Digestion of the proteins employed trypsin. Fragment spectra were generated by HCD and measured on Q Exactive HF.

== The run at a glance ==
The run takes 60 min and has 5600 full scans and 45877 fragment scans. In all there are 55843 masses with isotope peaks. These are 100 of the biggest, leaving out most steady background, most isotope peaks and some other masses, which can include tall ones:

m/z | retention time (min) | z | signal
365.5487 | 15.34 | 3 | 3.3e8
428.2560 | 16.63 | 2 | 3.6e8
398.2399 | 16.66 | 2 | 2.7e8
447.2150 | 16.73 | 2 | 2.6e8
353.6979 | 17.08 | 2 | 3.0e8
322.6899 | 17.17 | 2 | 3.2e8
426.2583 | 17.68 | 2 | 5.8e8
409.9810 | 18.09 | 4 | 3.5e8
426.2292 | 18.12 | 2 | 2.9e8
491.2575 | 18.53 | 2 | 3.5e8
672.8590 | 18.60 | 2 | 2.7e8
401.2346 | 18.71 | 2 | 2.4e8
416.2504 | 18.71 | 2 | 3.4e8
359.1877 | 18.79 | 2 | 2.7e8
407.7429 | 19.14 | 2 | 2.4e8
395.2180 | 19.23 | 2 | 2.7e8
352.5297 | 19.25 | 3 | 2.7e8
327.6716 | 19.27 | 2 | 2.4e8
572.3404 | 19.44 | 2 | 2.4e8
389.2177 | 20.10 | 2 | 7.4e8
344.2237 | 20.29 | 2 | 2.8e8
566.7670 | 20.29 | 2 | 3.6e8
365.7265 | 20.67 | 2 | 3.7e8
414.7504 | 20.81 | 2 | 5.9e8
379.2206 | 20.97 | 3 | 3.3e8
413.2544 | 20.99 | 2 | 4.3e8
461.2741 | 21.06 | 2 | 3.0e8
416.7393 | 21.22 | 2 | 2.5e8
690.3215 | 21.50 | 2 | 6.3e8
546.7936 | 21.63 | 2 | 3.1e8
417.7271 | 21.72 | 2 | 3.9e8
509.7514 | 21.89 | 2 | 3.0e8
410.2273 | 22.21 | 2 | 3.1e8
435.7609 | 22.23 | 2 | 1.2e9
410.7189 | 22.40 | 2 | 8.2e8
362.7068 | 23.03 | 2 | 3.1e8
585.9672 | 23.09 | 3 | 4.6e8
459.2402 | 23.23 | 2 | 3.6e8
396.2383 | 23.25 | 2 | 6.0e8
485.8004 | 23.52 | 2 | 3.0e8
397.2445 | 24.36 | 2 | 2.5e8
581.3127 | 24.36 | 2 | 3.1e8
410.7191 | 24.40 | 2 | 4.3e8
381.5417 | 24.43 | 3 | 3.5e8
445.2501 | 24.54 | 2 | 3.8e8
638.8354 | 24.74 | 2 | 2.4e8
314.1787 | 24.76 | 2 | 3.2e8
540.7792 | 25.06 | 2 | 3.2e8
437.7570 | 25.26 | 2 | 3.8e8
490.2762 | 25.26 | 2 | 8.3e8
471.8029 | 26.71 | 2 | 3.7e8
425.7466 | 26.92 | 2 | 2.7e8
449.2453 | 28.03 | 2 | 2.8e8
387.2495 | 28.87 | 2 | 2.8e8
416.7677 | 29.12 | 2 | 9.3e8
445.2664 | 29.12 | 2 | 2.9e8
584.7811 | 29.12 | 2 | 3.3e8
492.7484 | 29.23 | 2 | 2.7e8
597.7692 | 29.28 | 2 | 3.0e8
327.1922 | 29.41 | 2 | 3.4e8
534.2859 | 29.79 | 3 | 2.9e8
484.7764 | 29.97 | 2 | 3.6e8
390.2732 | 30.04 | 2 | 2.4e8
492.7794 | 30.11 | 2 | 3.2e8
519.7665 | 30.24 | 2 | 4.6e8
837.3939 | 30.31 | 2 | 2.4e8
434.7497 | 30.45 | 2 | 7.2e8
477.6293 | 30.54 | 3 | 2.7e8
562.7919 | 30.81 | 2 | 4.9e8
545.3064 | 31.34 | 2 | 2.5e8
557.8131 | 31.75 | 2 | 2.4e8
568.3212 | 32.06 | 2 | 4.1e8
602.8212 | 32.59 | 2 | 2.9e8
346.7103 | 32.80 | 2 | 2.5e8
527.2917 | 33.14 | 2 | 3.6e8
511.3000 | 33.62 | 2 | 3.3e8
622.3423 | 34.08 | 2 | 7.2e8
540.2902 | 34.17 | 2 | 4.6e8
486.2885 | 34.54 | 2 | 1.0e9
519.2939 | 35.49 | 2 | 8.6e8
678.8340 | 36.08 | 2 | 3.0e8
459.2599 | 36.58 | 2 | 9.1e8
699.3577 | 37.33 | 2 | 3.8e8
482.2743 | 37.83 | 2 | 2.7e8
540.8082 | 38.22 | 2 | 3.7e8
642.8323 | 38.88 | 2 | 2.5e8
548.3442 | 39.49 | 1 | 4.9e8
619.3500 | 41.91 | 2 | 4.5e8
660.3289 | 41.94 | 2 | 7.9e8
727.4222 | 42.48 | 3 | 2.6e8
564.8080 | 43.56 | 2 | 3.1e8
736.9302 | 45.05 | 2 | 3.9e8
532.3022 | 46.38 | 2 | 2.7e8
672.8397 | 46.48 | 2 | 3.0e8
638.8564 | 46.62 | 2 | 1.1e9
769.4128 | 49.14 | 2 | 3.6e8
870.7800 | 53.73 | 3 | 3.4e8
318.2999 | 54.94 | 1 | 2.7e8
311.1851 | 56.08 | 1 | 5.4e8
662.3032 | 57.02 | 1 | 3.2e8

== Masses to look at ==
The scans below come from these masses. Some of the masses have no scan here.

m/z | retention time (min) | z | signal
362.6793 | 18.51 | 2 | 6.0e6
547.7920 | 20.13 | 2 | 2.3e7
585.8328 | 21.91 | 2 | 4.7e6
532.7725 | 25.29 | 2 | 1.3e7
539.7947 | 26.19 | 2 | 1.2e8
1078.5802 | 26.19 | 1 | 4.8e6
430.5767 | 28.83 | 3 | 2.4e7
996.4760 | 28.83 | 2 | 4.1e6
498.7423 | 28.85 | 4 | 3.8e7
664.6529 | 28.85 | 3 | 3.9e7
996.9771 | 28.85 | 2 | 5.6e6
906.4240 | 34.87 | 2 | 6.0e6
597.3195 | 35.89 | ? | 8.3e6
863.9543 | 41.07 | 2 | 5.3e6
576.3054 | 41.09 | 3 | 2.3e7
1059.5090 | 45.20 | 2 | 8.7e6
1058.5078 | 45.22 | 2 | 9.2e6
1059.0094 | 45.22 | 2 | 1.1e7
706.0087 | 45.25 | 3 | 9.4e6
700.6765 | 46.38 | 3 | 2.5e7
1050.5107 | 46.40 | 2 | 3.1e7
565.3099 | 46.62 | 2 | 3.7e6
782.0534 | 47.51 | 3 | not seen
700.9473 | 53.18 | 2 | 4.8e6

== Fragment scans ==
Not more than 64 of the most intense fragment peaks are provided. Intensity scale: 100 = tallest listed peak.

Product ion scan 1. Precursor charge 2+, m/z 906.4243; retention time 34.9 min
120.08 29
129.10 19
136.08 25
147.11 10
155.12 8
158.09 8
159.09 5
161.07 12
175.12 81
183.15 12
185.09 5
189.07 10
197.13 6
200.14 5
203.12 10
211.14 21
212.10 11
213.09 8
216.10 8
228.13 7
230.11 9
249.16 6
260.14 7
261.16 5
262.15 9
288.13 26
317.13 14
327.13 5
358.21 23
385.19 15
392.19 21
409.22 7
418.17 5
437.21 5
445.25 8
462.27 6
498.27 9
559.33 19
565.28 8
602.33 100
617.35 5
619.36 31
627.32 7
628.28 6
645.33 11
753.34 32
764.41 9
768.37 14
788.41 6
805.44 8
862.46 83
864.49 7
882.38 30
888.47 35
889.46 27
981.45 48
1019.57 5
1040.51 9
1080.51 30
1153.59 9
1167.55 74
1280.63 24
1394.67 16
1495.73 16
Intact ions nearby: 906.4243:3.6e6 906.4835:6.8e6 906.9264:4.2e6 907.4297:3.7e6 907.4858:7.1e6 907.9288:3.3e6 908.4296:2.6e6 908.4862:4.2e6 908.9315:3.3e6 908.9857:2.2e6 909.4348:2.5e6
Fragment assignments: imm F (120.08) | y1-NH3 (158.09) | a2 (161.07) | y1 (175.12) | b2 (189.07) | b3 (317.13) | b4 (418.17) | y3 (437.21) | y4 (565.28) | b6-NH3 (628.28) | y6 (753.34) | y7 (882.38) | y8 (981.45) | y9 (1080.51) | y10 (1167.55) | y11 (1280.63) | y12 (1394.67) | y13 (1495.73)
Putative peptide: GMQTNLSVVEGMQFDR
Match confidence: almost certain, 99%

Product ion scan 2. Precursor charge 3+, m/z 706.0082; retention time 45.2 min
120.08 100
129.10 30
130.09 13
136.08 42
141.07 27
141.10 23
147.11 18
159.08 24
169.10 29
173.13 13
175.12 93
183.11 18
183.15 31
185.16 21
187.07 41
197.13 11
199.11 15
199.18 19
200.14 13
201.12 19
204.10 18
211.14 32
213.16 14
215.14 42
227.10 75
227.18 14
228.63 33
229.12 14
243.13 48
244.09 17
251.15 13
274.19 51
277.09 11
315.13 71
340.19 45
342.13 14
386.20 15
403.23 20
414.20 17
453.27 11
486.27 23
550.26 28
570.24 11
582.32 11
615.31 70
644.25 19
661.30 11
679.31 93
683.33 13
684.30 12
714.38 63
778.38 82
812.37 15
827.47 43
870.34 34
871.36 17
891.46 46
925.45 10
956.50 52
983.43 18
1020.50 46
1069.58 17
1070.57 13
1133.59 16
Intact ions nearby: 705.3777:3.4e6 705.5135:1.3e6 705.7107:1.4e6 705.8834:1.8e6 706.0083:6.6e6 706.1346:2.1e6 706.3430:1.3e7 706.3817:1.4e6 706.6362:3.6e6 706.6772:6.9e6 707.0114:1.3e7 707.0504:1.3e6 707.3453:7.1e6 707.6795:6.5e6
Fragment assignments: a2 (159.08) | y1 (175.12) | b2 (187.07) | y2 (274.19) | b3 (315.13) | int. PEL (340.19) | int. DPE (342.13) | y3-NH3 (386.20) | y3 (403.23) | b4 (414.20) | int. PELL (453.27) | y4 (550.26) | y5-CH4SO (615.31) | b6 (644.25) | y5 (679.31) | y6-CH4SO (714.38) | y6 (778.38) | y7-CH4SO (827.47) | y7 (891.46) | y8-CH4SO (956.50) | b9 (983.43) | y8 (1020.50) | y9 (1133.59)
Putative peptide: ADQVDDPELLELVEM(+15.99)EVR
Match confidence: almost certain, 99%

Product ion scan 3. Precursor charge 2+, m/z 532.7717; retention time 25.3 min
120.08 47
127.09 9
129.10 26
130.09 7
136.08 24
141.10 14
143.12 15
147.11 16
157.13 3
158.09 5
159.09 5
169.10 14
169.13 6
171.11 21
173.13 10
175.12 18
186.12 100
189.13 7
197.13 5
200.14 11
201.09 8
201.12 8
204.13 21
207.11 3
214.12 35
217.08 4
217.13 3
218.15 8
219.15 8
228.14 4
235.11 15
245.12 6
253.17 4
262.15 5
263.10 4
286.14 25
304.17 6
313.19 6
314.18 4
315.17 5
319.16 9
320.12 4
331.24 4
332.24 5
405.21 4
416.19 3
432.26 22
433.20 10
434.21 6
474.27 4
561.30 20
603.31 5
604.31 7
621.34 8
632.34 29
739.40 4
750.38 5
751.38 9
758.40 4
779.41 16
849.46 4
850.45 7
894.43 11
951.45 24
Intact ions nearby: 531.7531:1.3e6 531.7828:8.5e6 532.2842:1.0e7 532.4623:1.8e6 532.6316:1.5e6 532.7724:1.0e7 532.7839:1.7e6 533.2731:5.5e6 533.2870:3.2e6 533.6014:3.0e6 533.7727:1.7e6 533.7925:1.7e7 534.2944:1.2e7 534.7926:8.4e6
Fragment assignments: imm Y (136.08) | a2 (143.12) | y1-NH3 (158.09) | b2 (171.11) | y1 (175.12) | y3 (433.20) | y5 (603.31) | b6 (632.34) | y7 (894.43)
Putative peptide: AVQYIGEER
Match confidence: about even, 55%

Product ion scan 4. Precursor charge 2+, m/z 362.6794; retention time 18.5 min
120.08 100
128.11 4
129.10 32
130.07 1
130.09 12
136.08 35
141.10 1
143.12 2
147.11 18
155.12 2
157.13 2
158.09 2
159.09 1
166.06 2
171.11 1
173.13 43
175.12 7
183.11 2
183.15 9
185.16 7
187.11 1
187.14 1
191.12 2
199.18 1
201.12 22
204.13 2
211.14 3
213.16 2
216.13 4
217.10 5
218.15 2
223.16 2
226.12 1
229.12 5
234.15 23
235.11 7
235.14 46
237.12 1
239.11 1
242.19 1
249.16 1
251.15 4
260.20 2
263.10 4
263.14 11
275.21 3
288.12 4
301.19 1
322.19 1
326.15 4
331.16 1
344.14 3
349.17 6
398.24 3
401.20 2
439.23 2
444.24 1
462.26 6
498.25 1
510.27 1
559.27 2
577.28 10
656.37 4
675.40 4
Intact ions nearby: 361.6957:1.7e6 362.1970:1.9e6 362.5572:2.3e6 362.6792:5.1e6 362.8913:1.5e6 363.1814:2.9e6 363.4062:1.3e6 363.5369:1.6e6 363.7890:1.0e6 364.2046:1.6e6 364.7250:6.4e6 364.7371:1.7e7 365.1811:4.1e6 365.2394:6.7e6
Fragment assignments: no ion series assigned
Putative peptide: not identified

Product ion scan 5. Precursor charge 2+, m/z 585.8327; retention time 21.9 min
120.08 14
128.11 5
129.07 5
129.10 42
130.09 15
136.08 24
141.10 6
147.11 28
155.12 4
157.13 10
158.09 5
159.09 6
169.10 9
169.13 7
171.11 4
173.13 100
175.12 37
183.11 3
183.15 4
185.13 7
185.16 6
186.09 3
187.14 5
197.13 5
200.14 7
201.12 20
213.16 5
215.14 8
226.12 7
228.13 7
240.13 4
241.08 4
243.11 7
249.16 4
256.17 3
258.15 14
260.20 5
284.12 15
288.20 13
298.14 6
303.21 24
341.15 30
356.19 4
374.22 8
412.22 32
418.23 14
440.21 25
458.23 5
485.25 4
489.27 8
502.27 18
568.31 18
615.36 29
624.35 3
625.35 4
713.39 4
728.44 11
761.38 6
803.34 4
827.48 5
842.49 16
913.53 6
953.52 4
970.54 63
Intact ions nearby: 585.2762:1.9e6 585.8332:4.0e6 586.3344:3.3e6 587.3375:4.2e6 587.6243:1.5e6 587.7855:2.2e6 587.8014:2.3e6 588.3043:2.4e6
Fragment assignments: int. GA (129.07) | y1-NH3 (158.09) | a2 (173.13) | y1 (175.12) | b2-H2O (183.11) | int. AN (186.09) | int. NL-CO (200.14) | b2 (201.12) | int. NL (228.13) | b3-H2O (240.13) | int. GAN (243.11) | b3 (258.15) | int. GANL (356.19) | y3 (374.22) | y4-NH3 (485.25) | y4 (502.27) | y5 (615.36) | y6 (728.44) | y7 (842.49) | y8 (913.53) | y9-NH3 (953.52) | y9 (970.54)
Putative peptide: TVGANLIQAQR
Match confidence: almost certain, 99%

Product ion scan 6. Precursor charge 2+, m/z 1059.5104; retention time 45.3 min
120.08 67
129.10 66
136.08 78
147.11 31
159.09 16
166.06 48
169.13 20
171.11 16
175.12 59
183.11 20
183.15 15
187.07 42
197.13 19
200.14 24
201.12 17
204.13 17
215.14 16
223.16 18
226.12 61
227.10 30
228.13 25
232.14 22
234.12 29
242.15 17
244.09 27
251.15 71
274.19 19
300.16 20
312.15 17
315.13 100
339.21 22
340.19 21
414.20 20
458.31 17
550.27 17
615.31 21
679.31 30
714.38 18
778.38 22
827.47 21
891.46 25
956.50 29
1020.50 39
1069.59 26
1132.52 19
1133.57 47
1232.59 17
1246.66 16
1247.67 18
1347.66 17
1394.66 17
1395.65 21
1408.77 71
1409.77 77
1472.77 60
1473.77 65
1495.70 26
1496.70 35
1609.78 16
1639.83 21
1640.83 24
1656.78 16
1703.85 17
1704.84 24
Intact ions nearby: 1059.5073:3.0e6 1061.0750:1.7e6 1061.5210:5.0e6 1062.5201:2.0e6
Fragment assignments: y1 (175.12) | b2 (187.07) | y2 (274.19) | b3 (315.13) | int. PEL (340.19) | b4 (414.20) | y4 (550.27) | y5-CH4SO (615.31) | y5 (679.31) | y6-CH4SO (714.38) | y6 (778.38) | y7-CH4SO (827.47) | y7 (891.46) | y8-CH4SO (956.50) | y8 (1020.50) | y9-CH4SO (1069.59) | y10 (1246.66) | y10 13C (1247.67) | y12-CH4SO (1408.77) | y12-CH4SO 13C (1409.77) | y12 (1472.77) | y12 13C (1473.77)
Putative peptide: ADQVDDPELLELVEM(+15.99)EVR selected as M+2
Match confidence: almost certain, 99%

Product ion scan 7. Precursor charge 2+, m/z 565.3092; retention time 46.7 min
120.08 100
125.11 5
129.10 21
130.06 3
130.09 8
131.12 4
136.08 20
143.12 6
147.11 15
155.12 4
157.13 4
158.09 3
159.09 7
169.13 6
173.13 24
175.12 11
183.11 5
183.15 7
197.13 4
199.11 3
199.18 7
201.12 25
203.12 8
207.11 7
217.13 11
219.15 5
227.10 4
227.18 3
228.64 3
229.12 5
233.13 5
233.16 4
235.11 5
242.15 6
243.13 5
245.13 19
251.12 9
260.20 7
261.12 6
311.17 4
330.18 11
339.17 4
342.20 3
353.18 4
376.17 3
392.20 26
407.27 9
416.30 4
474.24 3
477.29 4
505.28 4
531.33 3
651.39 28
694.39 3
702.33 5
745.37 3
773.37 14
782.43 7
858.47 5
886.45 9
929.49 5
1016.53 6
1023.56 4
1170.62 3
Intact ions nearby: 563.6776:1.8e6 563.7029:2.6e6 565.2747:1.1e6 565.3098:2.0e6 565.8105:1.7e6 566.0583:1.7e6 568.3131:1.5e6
Fragment assignments: imm F (120.08) | y1-H2O (129.10) | y1-NH3 (130.09) | y1 (147.11) | a2 (173.13) | b2-H2O (183.11) | b2 (201.12) | int. SF-CO (207.11) | int. PF-CO (217.13) | int. SF (235.11) | int. PF (245.13) | y2 (260.20) | b3-H2O (330.18) | int. FMP (376.17) | int. PFF (392.20) | y3 (407.27) | int. PFFI (505.28) | y5 (651.39) | y6 (782.43) | y7 (929.49) | y8 (1016.53)
Putative peptide: LSFMPFFIK
Match confidence: almost certain, 99%

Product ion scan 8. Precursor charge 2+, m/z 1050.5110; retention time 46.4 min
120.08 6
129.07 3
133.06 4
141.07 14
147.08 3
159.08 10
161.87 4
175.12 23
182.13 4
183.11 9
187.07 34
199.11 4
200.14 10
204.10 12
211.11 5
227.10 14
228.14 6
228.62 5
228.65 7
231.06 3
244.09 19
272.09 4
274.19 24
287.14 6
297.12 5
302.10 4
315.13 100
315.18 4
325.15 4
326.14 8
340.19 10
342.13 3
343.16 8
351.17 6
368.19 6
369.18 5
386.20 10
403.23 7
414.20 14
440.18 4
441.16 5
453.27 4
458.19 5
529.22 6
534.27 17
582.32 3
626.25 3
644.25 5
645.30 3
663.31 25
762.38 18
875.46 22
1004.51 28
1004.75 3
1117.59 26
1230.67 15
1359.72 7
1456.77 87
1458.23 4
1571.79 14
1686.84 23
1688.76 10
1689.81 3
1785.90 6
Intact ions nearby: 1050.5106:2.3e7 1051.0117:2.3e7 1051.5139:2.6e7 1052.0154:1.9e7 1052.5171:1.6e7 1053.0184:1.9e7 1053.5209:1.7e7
Relative to scan 2, the neutral mass is about 16.00 Da lighter. The peaks in common include scan 2's b2, b3, b4, b6, y1, y2 and y3. Shifted by that mass: that scan's y4 to 534.27, y5 to 663.31, y6 to 762.38, y7 to 875.46, y8 to 1004.51.
Fragment assignments: a2 (159.08) | y1 (175.12) | b2 (187.07) | int. PE-CO (199.11) | int. QV-CO (200.14) | int. PE (227.10) | int. QV (228.14) | int. DD (231.06) | int. DQ (244.09) | y2 (274.19) | a3 (287.14) | b3-H2O (297.12) | b3 (315.13) | int. PEL (340.19) | int. DQV (343.16) | y3-NH3 (386.20) | y3 (403.23) | b4 (414.20) | int. PELL (453.27) | int. DQVD (458.19) | b5 (529.22) | y4 (534.27) | b6-H2O (626.25) | b6 (644.25) | y5 (663.31) | y6 (762.38) | y7 (875.46) | y8 (1004.51) | y9 (1117.59) | y10 (1230.67) | y11 (1359.72) | y12 (1456.77) | y13 (1571.79) | y14 (1686.84) | y15 (1785.90)
Putative peptide: ADQVDDPELLELVEMEVR
Match confidence: almost certain, 99%

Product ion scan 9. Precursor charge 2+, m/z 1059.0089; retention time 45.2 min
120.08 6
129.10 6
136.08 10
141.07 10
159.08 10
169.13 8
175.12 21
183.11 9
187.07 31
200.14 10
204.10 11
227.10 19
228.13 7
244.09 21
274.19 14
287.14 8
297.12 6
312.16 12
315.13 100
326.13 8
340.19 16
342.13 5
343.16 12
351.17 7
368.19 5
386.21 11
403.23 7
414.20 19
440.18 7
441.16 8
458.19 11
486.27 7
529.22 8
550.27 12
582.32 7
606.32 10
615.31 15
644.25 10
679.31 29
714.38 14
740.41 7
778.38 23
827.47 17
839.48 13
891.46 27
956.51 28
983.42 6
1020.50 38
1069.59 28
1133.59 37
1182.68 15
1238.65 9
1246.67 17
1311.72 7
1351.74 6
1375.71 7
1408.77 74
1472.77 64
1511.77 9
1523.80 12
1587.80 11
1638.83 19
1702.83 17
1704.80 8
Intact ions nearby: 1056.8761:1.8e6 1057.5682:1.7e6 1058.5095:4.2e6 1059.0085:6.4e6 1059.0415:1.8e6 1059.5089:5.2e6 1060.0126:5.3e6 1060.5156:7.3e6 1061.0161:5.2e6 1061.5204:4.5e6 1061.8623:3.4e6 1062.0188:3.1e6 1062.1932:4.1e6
Fragment assignments: a2 (159.08) | y1 (175.12) | b2 (187.07) | int. QV-CO (200.14) | int. PE (227.10) | int. QV (228.13) | int. DQ (244.09) | y2 (274.19) | a3 (287.14) | b3-H2O (297.12) | b3 (315.13) | int. PEL (340.19) | int. DPE (342.13) | int. DQV (343.16) | y3-NH3 (386.21) | y3 (403.23) | b4 (414.20) | int. DQVD (458.19) | y4-CH4SO (486.27) | b5 (529.22) | y4 (550.27) | int. PELLE (582.32) | y5-CH4SO (615.31) | b6 (644.25) | y5 (679.31) | y6-CH4SO (714.38) | y6 (778.38) | y7-CH4SO (827.47) | y7 (891.46) | y8-CH4SO (956.51) | y8 (1020.50) | y9-CH4SO (1069.59) | y9 (1133.59) | y10-CH4SO (1182.68) | y10 (1246.67) | y11-CH4SO (1311.72) | y11 (1375.71) | y12-CH4SO (1408.77) | y12 (1472.77) | y13-CH4SO (1523.80) | y13 (1587.80) | y14-CH4SO (1638.83) | y14 (1702.83)
Putative peptide: ADQVDDPELLELVEM(+15.99)EVR selected as M+1
Match confidence: almost certain, 99%

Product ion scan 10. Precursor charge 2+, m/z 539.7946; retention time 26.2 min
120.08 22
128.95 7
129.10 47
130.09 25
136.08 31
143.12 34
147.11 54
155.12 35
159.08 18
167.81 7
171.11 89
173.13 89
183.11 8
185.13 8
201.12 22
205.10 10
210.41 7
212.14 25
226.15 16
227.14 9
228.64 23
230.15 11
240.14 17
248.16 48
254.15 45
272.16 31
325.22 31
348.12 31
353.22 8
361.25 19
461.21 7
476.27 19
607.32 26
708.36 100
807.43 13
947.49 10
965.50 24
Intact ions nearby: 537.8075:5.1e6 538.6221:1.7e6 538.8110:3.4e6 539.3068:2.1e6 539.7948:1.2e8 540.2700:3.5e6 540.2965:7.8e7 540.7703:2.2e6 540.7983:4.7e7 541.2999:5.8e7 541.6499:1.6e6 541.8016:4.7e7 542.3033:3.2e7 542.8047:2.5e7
Fragment assignments: y1-H2O (129.10) | y1-NH3 (130.09) | a2 (143.12) | y1 (147.11) | int. GT (159.08) | b2 (171.11) | int. TV-CO (173.13) | int. TV-H2O (183.11) | int. TV (201.12) | y2-H2O (230.15) | y2 (248.16) | b3-H2O (254.15) | b3 (272.16) | int. TMD (348.12) | b4-H2O (353.22) | y3 (361.25) | int. TMDL (461.21) | y4 (476.27) | y5 (607.32) | y6 (708.36) | y7 (807.43) | y9-H2O (947.49) | y9 (965.50)
Putative peptide: LGTVTMDLTK
Match confidence: almost certain, 99%

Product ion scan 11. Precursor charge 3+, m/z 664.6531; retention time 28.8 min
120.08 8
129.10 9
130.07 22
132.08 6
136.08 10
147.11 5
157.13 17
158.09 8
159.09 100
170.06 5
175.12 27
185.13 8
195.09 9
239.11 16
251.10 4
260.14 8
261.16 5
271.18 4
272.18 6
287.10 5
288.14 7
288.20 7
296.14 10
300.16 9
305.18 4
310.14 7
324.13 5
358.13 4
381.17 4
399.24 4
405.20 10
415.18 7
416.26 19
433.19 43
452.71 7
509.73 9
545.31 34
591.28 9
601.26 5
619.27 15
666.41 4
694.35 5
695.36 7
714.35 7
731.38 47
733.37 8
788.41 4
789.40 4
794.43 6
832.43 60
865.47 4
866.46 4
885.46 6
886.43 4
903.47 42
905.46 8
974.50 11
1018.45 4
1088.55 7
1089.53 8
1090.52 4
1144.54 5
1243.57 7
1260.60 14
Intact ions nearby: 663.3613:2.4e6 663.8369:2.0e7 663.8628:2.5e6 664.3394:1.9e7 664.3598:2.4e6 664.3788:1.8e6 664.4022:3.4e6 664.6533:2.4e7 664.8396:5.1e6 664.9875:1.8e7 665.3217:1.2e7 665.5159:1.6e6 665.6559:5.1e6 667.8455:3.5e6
Fragment assignments: y1-NH3 (158.09) | imm W (159.09) | y1 (175.12) | int. GH (195.09) | b2 (239.11) | int. TW-CO (260.14) | y2-NH3 (271.18) | int. GDN (287.10) | int. TW (288.14) | y2 (288.20) | b3 (296.14) | b5++ (310.14) | int. GHW (381.17) | y3-NH3 (399.24) | a4 (405.20) | b4-H2O (415.18) | y3 (416.26) | b4 (433.19) | b8++ (452.71) | b9++ (509.73) | a5 (591.28) | b5-H2O (601.26) | b5 (619.27) | b6-H2O (714.35) | y5 (731.38) | y6 (832.43) | y7-H2O (885.46) | y7-NH3 (886.43) | y7 (903.47) | y8 (974.50) | b9 (1018.45) | y9 (1088.55) | b12-H2O (1243.57) | y11 (1260.60)
Putative peptide: HTGHWLGDNAATWEQLR
Match confidence: almost certain, 99%

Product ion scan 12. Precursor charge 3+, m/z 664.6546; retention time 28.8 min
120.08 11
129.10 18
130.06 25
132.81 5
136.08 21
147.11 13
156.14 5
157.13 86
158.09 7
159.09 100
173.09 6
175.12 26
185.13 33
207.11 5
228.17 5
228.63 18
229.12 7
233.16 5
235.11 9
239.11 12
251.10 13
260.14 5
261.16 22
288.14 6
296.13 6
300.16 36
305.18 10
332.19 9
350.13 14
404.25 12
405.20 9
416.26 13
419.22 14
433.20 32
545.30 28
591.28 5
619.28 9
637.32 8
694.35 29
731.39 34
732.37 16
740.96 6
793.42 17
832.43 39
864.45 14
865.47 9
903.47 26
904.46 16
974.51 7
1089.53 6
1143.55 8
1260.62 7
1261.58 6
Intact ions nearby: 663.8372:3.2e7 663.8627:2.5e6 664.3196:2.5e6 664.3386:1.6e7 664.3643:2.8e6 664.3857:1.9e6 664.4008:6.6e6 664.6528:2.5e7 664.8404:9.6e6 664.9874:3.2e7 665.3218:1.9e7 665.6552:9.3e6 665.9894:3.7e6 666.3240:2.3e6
Same precursor as scan 11 and at about the same time. Recurring here: that scan's b4, b5, y1, y3, y5, y6, y7 and y8.
Fragment assignments: y1-NH3 (158.09) | imm W (159.09) | y1 (175.12) | b2 (239.11) | b3 (296.13) | a4 (405.20) | y3 (416.26) | b4 (433.20) | y4 (545.30) | a5 (591.28) | b5 (619.28) | y5 (731.39) | y6 (832.43) | y7 (903.47) | y8 (974.51) | b12 (1261.58)
Putative peptide: HTGHWLGDNAATWEQLR
Match confidence: almost certain, 99%

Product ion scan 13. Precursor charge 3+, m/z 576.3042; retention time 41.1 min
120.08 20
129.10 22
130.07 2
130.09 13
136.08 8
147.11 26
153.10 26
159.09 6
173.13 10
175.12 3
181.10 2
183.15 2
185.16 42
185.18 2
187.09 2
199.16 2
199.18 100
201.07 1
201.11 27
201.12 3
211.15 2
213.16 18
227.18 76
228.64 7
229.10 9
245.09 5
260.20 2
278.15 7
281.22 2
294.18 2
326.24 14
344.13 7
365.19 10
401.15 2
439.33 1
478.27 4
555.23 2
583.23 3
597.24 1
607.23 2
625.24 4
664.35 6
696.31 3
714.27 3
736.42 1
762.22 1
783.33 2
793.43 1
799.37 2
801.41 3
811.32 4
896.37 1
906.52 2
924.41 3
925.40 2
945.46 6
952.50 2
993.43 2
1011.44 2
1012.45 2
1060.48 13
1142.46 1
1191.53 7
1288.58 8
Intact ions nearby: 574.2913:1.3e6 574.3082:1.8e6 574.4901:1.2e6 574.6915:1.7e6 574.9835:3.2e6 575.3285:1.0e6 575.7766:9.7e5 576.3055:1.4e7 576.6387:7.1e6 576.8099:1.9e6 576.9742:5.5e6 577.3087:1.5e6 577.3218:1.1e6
Fragment assignments: y1-H2O (129.10) | y1-NH3 (130.09) | y1 (147.11) | imm W (159.09) | int. LS-CO (173.13) | int. IP-CO (183.15) | int. LV-CO (185.16) | a2 (199.18) | int. PM-CO (201.11) | int. LS (201.12) | int. IP (211.15) | int. LV (213.16) | b2 (227.18) | int. PM (229.10) | y2 (278.15) | b3 (326.24) | int. PMD (344.13) | y3 (365.19) | int. PMDG (401.15) | b4 (439.33) | y4 (478.27) | int. PMDGSH (625.24) | y5 (664.35) | y6 (801.41) | y8 (945.46) | y9 (1060.48) | y10 (1191.53) | y11 (1288.58)
Putative peptide: LLVIPMDGSHWLSMK
Match confidence: almost certain, 99%

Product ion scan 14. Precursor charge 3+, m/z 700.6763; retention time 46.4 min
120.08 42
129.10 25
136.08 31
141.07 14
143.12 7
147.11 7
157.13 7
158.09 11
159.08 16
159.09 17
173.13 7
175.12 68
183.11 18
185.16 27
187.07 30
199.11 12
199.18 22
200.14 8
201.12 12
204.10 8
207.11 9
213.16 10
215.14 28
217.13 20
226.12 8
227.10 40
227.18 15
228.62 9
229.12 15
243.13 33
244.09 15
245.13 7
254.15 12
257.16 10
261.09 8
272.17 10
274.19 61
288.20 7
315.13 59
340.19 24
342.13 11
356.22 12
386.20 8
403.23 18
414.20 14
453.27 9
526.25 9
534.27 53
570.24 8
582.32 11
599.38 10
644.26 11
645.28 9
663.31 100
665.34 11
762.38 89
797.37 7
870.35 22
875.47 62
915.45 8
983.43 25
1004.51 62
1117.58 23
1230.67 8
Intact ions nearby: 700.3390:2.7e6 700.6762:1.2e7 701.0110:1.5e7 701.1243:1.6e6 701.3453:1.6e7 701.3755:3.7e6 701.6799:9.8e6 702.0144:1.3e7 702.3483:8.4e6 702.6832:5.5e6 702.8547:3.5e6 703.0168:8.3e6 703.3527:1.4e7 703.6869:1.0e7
Same neutral mass as scan 8, in a different charge state and at about the same time. The peaks in common include that scan's y3, y4, y5, y6, y7, y8, y9 and y10.
Fragment assignments: y1-NH3 (158.09) | a2 (159.08) | y1 (175.12) | int. LV-CO (185.16) | b2 (187.07) | int. PE-CO (199.11) | int. LL-CO (199.18) | int. VE-CO (201.12) | int. LV (213.16) | int. EL-CO (215.14) | int. PE (227.10) | int. LL (227.18) | int. VE (229.12) | int. EL (243.13) | int. DQ (244.09) | y2-NH3 (257.16) | int. EM (261.09) | y2 (274.19) | b3 (315.13) | int. PEL (340.19) | int. DPE (342.13) | int. ELL (356.22) | y3-NH3 (386.20) | y3 (403.23) | b4 (414.20) | int. PELL (453.27) | y4 (534.27) | int. PELLE (582.32) | b6 (644.26) | y5 (663.31) | y6 (762.38) | b8 (870.35) | y7 (875.47) | b9 (983.43) | y8 (1004.51) | y9 (1117.58) | y10 (1230.67)
Putative peptide: ADQVDDPELLELVEMEVR
Match confidence: almost certain, 99%

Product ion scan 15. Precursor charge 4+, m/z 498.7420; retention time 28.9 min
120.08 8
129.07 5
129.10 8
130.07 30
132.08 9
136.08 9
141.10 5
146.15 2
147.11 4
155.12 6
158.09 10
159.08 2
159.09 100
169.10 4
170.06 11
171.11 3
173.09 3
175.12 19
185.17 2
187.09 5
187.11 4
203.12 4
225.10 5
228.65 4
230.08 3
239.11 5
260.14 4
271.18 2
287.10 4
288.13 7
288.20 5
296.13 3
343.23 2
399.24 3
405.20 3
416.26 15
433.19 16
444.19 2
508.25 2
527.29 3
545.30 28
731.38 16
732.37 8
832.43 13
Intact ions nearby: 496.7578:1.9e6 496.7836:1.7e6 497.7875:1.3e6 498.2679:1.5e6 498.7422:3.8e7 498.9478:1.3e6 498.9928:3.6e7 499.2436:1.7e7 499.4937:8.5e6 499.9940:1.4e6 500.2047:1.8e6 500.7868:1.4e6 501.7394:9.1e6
The same neutral mass as scan 11, in a different charge state and at about the same time. The peaks in common include that scan's b2, b3, b4, y1, y2, y3, y5 and y6.
Fragment assignments: y1-NH3 (158.09) | int. TG (159.08) | imm W (159.09) | int. LG (171.11) | int. AT (173.09) | y1 (175.12) | int. DN (230.08) | b2 (239.11) | int. TW-CO (260.14) | y2-NH3 (271.18) | int. GDN (287.10) | int. TW (288.13) | y2 (288.20) | b3 (296.13) | y3-NH3 (399.24) | a4 (405.20) | y3 (416.26) | b4 (433.19) | int. WEQ (444.19) | y4-H2O (527.29) | y4 (545.30) | y5 (731.38) | y6 (832.43)
Putative peptide: HTGHWLGDNAATWEQLR
Match confidence: almost certain, 99%

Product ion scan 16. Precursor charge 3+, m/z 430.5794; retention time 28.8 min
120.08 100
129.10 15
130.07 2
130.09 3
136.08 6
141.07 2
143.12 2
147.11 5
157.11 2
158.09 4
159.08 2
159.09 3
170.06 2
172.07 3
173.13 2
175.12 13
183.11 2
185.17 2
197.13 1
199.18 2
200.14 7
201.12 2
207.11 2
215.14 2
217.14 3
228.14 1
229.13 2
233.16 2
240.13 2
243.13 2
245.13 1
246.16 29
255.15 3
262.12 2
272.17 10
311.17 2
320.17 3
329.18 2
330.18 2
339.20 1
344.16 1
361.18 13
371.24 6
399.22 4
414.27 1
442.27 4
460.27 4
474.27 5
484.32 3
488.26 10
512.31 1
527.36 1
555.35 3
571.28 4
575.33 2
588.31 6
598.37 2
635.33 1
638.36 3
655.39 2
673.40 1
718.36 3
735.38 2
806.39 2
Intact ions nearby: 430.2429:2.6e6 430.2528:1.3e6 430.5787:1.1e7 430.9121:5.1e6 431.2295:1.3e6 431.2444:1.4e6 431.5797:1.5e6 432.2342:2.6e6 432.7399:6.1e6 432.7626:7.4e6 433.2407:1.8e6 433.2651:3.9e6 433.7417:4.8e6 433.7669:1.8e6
Fragment assignments: imm F (120.08) | y1-H2O (157.11) | y1-NH3 (158.09) | y1 (175.12) | b2-NH3 (183.11) | b2 (200.14) | int. EI-CO (215.14) | int. NI (228.14) | y2-NH3 (229.13) | int. EI (243.13) | y2 (246.16) | int. FN (262.12) | b3-H2O (311.17) | b3 (329.18) | y3-NH3 (344.16) | y3 (361.18) | a4 (414.27) | b4 (442.27) | y4 (474.27) | a5 (527.36) | b5 (555.35) | y5-NH3 (571.28) | y5 (588.31) | y6-NH3 (718.36) | y6 (735.38)
Putative peptide: AKEILFNIDAR
Match confidence: almost certain, 99%
Likely also present: RYPAFGNLVPR, charge 3, m/z 430.58; its peaks: y2 (272.17) | b2 (320.17) | y3 (371.24) | y4 (484.32) | b4 (488.26) | y5 (598.37) | b5 (635.33) | y6 (655.39) | b7 (806.39)

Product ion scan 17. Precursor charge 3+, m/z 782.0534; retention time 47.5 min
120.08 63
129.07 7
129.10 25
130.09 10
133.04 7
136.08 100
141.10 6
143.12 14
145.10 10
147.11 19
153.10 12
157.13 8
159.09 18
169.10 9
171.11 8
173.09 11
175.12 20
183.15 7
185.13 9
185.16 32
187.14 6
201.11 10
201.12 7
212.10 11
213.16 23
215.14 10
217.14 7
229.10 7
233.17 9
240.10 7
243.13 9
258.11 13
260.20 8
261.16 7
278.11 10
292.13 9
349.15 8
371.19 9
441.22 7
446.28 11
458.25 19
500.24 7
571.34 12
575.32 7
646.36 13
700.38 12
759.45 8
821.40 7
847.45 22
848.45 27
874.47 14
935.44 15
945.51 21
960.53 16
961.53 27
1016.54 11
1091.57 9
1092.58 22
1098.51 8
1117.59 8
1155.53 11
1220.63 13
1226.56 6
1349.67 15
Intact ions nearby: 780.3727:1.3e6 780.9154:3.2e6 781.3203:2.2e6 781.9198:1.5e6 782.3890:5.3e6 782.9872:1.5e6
Fragment assignments: imm F (120.08) | int. GA (129.07) | y1-H2O (129.10) | y1-NH3 (130.09) | imm Y (136.08) | int. AT-CO (145.10) | y1 (147.11) | int. IA-CO (157.13) | imm W (159.09) | int. AT (173.09) | int. IA (185.13) | a2 (233.17) | int. AAD (258.11) | y2 (260.20) | b2 (261.16) | int. NY (278.11) | int. YGA (292.13) | int. AADI (371.19) | y3 (446.28) | y4 (575.32) | y5 (646.36) | y6 (759.45) | b6 (821.40) | y7 (874.47) | b7 (935.44) | y8 (945.51) | y9 (1016.54) | b8 (1098.51) | y10 (1117.59) | b9 (1155.53) | b10 (1226.56)
Putative peptide: FLFHFENYGATAADIAEWLK selected as M+1
Match confidence: almost certain, 99%

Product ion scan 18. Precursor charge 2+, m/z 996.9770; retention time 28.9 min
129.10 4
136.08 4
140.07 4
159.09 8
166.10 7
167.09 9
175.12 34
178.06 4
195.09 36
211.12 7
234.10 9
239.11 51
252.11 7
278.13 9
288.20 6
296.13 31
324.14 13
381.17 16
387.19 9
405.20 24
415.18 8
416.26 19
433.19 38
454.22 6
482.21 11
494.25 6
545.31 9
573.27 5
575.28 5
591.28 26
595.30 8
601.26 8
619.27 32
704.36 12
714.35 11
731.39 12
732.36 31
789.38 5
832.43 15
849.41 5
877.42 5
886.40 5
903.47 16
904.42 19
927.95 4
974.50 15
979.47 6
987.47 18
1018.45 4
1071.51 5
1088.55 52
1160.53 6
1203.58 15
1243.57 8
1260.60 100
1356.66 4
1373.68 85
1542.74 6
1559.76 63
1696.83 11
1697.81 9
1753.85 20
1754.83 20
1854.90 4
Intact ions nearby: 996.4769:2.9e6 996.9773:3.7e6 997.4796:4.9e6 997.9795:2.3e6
Fragment assignments: imm W (159.09) | int. GH-CO (167.09) | y1 (175.12) | int. GH (195.09) | a2 (211.12) | b2 (239.11) | b3-H2O (278.13) | y2 (288.20) | b3 (296.13) | int. GHW (381.17) | a4 (405.20) | b4-H2O (415.18) | y3 (416.26) | b4 (433.19) | int. TGHW (482.21) | int. GHWL (494.25) | a5 (591.28) | b5-H2O (601.26) | b5 (619.27) | a6 (704.36) | b6-H2O (714.35) | y5 (731.39) | b6 (732.36) | b7 (789.38) | y6 (832.43) | y15++ (877.42) | b8-H2O (886.40) | y7 (903.47) | y16++ (927.95) | y8 (974.50) | prec-H2O++ (987.47) | b9 (1018.45) | y9-NH3 (1071.51) | y9 (1088.55) | b11 (1160.53) | y10 (1203.58) | b12-H2O (1243.57) | y11 (1260.60) | y12-NH3 (1356.66) | y12 (1373.68) | y13-NH3 (1542.74) | y13 (1559.76) | y14 (1696.83) | y15 (1753.85) | y16 (1854.90)
Putative peptide: HTGHWLGDNAATWEQLR selected as M+1
Match confidence: almost certain, 99%

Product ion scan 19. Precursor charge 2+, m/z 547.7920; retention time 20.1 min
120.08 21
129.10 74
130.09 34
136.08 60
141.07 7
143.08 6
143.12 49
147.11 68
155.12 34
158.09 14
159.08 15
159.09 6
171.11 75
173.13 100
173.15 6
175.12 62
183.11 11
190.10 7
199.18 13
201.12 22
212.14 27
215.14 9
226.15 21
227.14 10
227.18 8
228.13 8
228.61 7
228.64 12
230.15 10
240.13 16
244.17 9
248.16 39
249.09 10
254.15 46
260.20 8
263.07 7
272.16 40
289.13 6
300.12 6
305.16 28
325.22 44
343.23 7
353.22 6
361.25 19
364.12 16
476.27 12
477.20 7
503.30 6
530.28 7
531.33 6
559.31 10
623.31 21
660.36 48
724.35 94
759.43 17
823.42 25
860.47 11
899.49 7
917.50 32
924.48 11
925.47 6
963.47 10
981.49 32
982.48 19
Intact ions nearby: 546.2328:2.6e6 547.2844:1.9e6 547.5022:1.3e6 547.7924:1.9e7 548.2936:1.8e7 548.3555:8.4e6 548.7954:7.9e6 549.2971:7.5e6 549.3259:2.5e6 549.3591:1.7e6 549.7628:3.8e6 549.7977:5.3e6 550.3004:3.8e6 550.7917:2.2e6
Against scan 10, this peptide measures about 15.99 Da heavier. The peaks in common include that scan's b2, b3, y1, y2, y3 and y4. Moved by the same mass: scan 10's y5 to 623.31, y6 to 724.35, y7 to 823.42, y9 to 981.49.
Fragment assignments: y1-H2O (129.10) | y1-NH3 (130.09) | int. GT-H2O (141.07) | a2 (143.12) | y1 (147.11) | int. GT (159.08) | b2 (171.11) | int. TV-CO (173.13) | int. TV-H2O (183.11) | int. TV (201.12) | int. LT (215.14) | y2-H2O (230.15) | a3 (244.17) | y2 (248.16) | int. TM(+15.99) (249.09) | b3-H2O (254.15) | int. M(+15.99)D (263.07) | b3 (272.16) | y3-H2O (343.23) | b4-H2O (353.22) | y3 (361.25) | int. TM(+15.99)D (364.12) | y4 (476.27) | int. TM(+15.99)DL (477.20) | y5-CH4SO (559.31) | y5 (623.31) | y6-CH4SO (660.36) | y6 (724.35) | y7-CH4SO (759.43) | y7 (823.42) | y8-CH4SO (860.47) | y9-CH4SO (917.50) | y8 (924.48) | y9 (981.49)
Putative peptide: LGTVTM(+15.99)DLTK
Match confidence: almost certain, 99%

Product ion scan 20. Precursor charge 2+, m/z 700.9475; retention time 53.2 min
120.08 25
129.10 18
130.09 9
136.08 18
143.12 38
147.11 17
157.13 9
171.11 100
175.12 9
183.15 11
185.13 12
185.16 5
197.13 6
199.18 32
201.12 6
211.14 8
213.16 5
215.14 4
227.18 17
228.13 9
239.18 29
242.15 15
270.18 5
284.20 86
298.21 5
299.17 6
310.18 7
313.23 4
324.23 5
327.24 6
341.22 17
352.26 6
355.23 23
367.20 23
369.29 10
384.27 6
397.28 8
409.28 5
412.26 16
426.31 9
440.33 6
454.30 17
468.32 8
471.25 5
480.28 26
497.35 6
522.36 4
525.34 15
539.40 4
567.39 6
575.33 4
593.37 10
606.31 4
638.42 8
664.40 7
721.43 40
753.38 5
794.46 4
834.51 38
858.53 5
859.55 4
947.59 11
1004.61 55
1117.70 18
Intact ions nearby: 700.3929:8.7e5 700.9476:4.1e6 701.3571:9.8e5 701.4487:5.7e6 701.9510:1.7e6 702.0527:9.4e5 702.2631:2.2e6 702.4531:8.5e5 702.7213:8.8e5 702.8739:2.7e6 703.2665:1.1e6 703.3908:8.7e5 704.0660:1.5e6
Fragment assignments: y1-H2O (129.10) | y1-NH3 (130.09) | imm Y (136.08) | a2 (143.12) | y1 (147.11) | int. AL-CO (157.13) | b2 (171.11) | int. AL (185.13) | int. LGA (242.15) | b3 (284.20) | int. ALL (298.21) | y2 (310.18) | int. GILG (341.22) | int. ALLG (355.23) | y3 (367.20) | a4 (369.29) | b4 (397.28) | a5 (426.31) | b5 (454.30) | y4 (480.28) | a6 (539.40) | b6 (567.39) | y5 (593.37) | y6 (664.40) | y7 (721.43) | y8 (834.51) | y9 (947.59) | y10 (1004.61) | y11 (1117.70)
Putative peptide: VALLGILGAILGYK
Match confidence: almost certain, 99%
Likely also present: LIDEIPIIAVAAMFAEGTTK, charge 3, m/z 701.72; its peaks: b2 (227.18) | b4 (471.25) | y6 (606.31) | y7 (753.38) | b7 (794.46)

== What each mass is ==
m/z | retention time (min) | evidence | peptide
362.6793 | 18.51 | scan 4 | no label
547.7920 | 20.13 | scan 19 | LGTVTM(+15.99)DLTK
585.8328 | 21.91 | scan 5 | TVGANLIQAQR
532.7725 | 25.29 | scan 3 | AVQYIGEER (uncertain)
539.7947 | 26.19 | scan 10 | LGTVTMDLTK
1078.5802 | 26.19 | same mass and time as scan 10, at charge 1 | LGTVTMDLTK
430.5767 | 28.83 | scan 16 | AKEILFNIDAR
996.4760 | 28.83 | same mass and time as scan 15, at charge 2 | HTGHWLGDNAATWEQLR
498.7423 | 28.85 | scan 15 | HTGHWLGDNAATWEQLR
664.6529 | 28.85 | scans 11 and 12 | HTGHWLGDNAATWEQLR
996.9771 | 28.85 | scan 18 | HTGHWLGDNAATWEQLR selected as M+1
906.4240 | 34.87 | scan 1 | GMQTNLSVVEGMQFDR
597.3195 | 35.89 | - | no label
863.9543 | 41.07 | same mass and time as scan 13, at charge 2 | LLVIPMDGSHWLSMK
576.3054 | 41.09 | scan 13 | LLVIPMDGSHWLSMK
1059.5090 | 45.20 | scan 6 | ADQVDDPELLELVEM(+15.99)EVR selected as M+2
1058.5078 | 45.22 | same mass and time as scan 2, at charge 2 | ADQVDDPELLELVEM(+15.99)EVR
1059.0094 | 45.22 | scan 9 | ADQVDDPELLELVEM(+15.99)EVR selected as M+1
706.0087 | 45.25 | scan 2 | ADQVDDPELLELVEM(+15.99)EVR
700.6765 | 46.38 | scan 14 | ADQVDDPELLELVEMEVR
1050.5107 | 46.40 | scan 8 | ADQVDDPELLELVEMEVR
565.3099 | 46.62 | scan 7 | LSFMPFFIK
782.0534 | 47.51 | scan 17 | FLFHFENYGATAADIAEWLK selected as M+1
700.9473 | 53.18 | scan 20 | VALLGILGAILGYK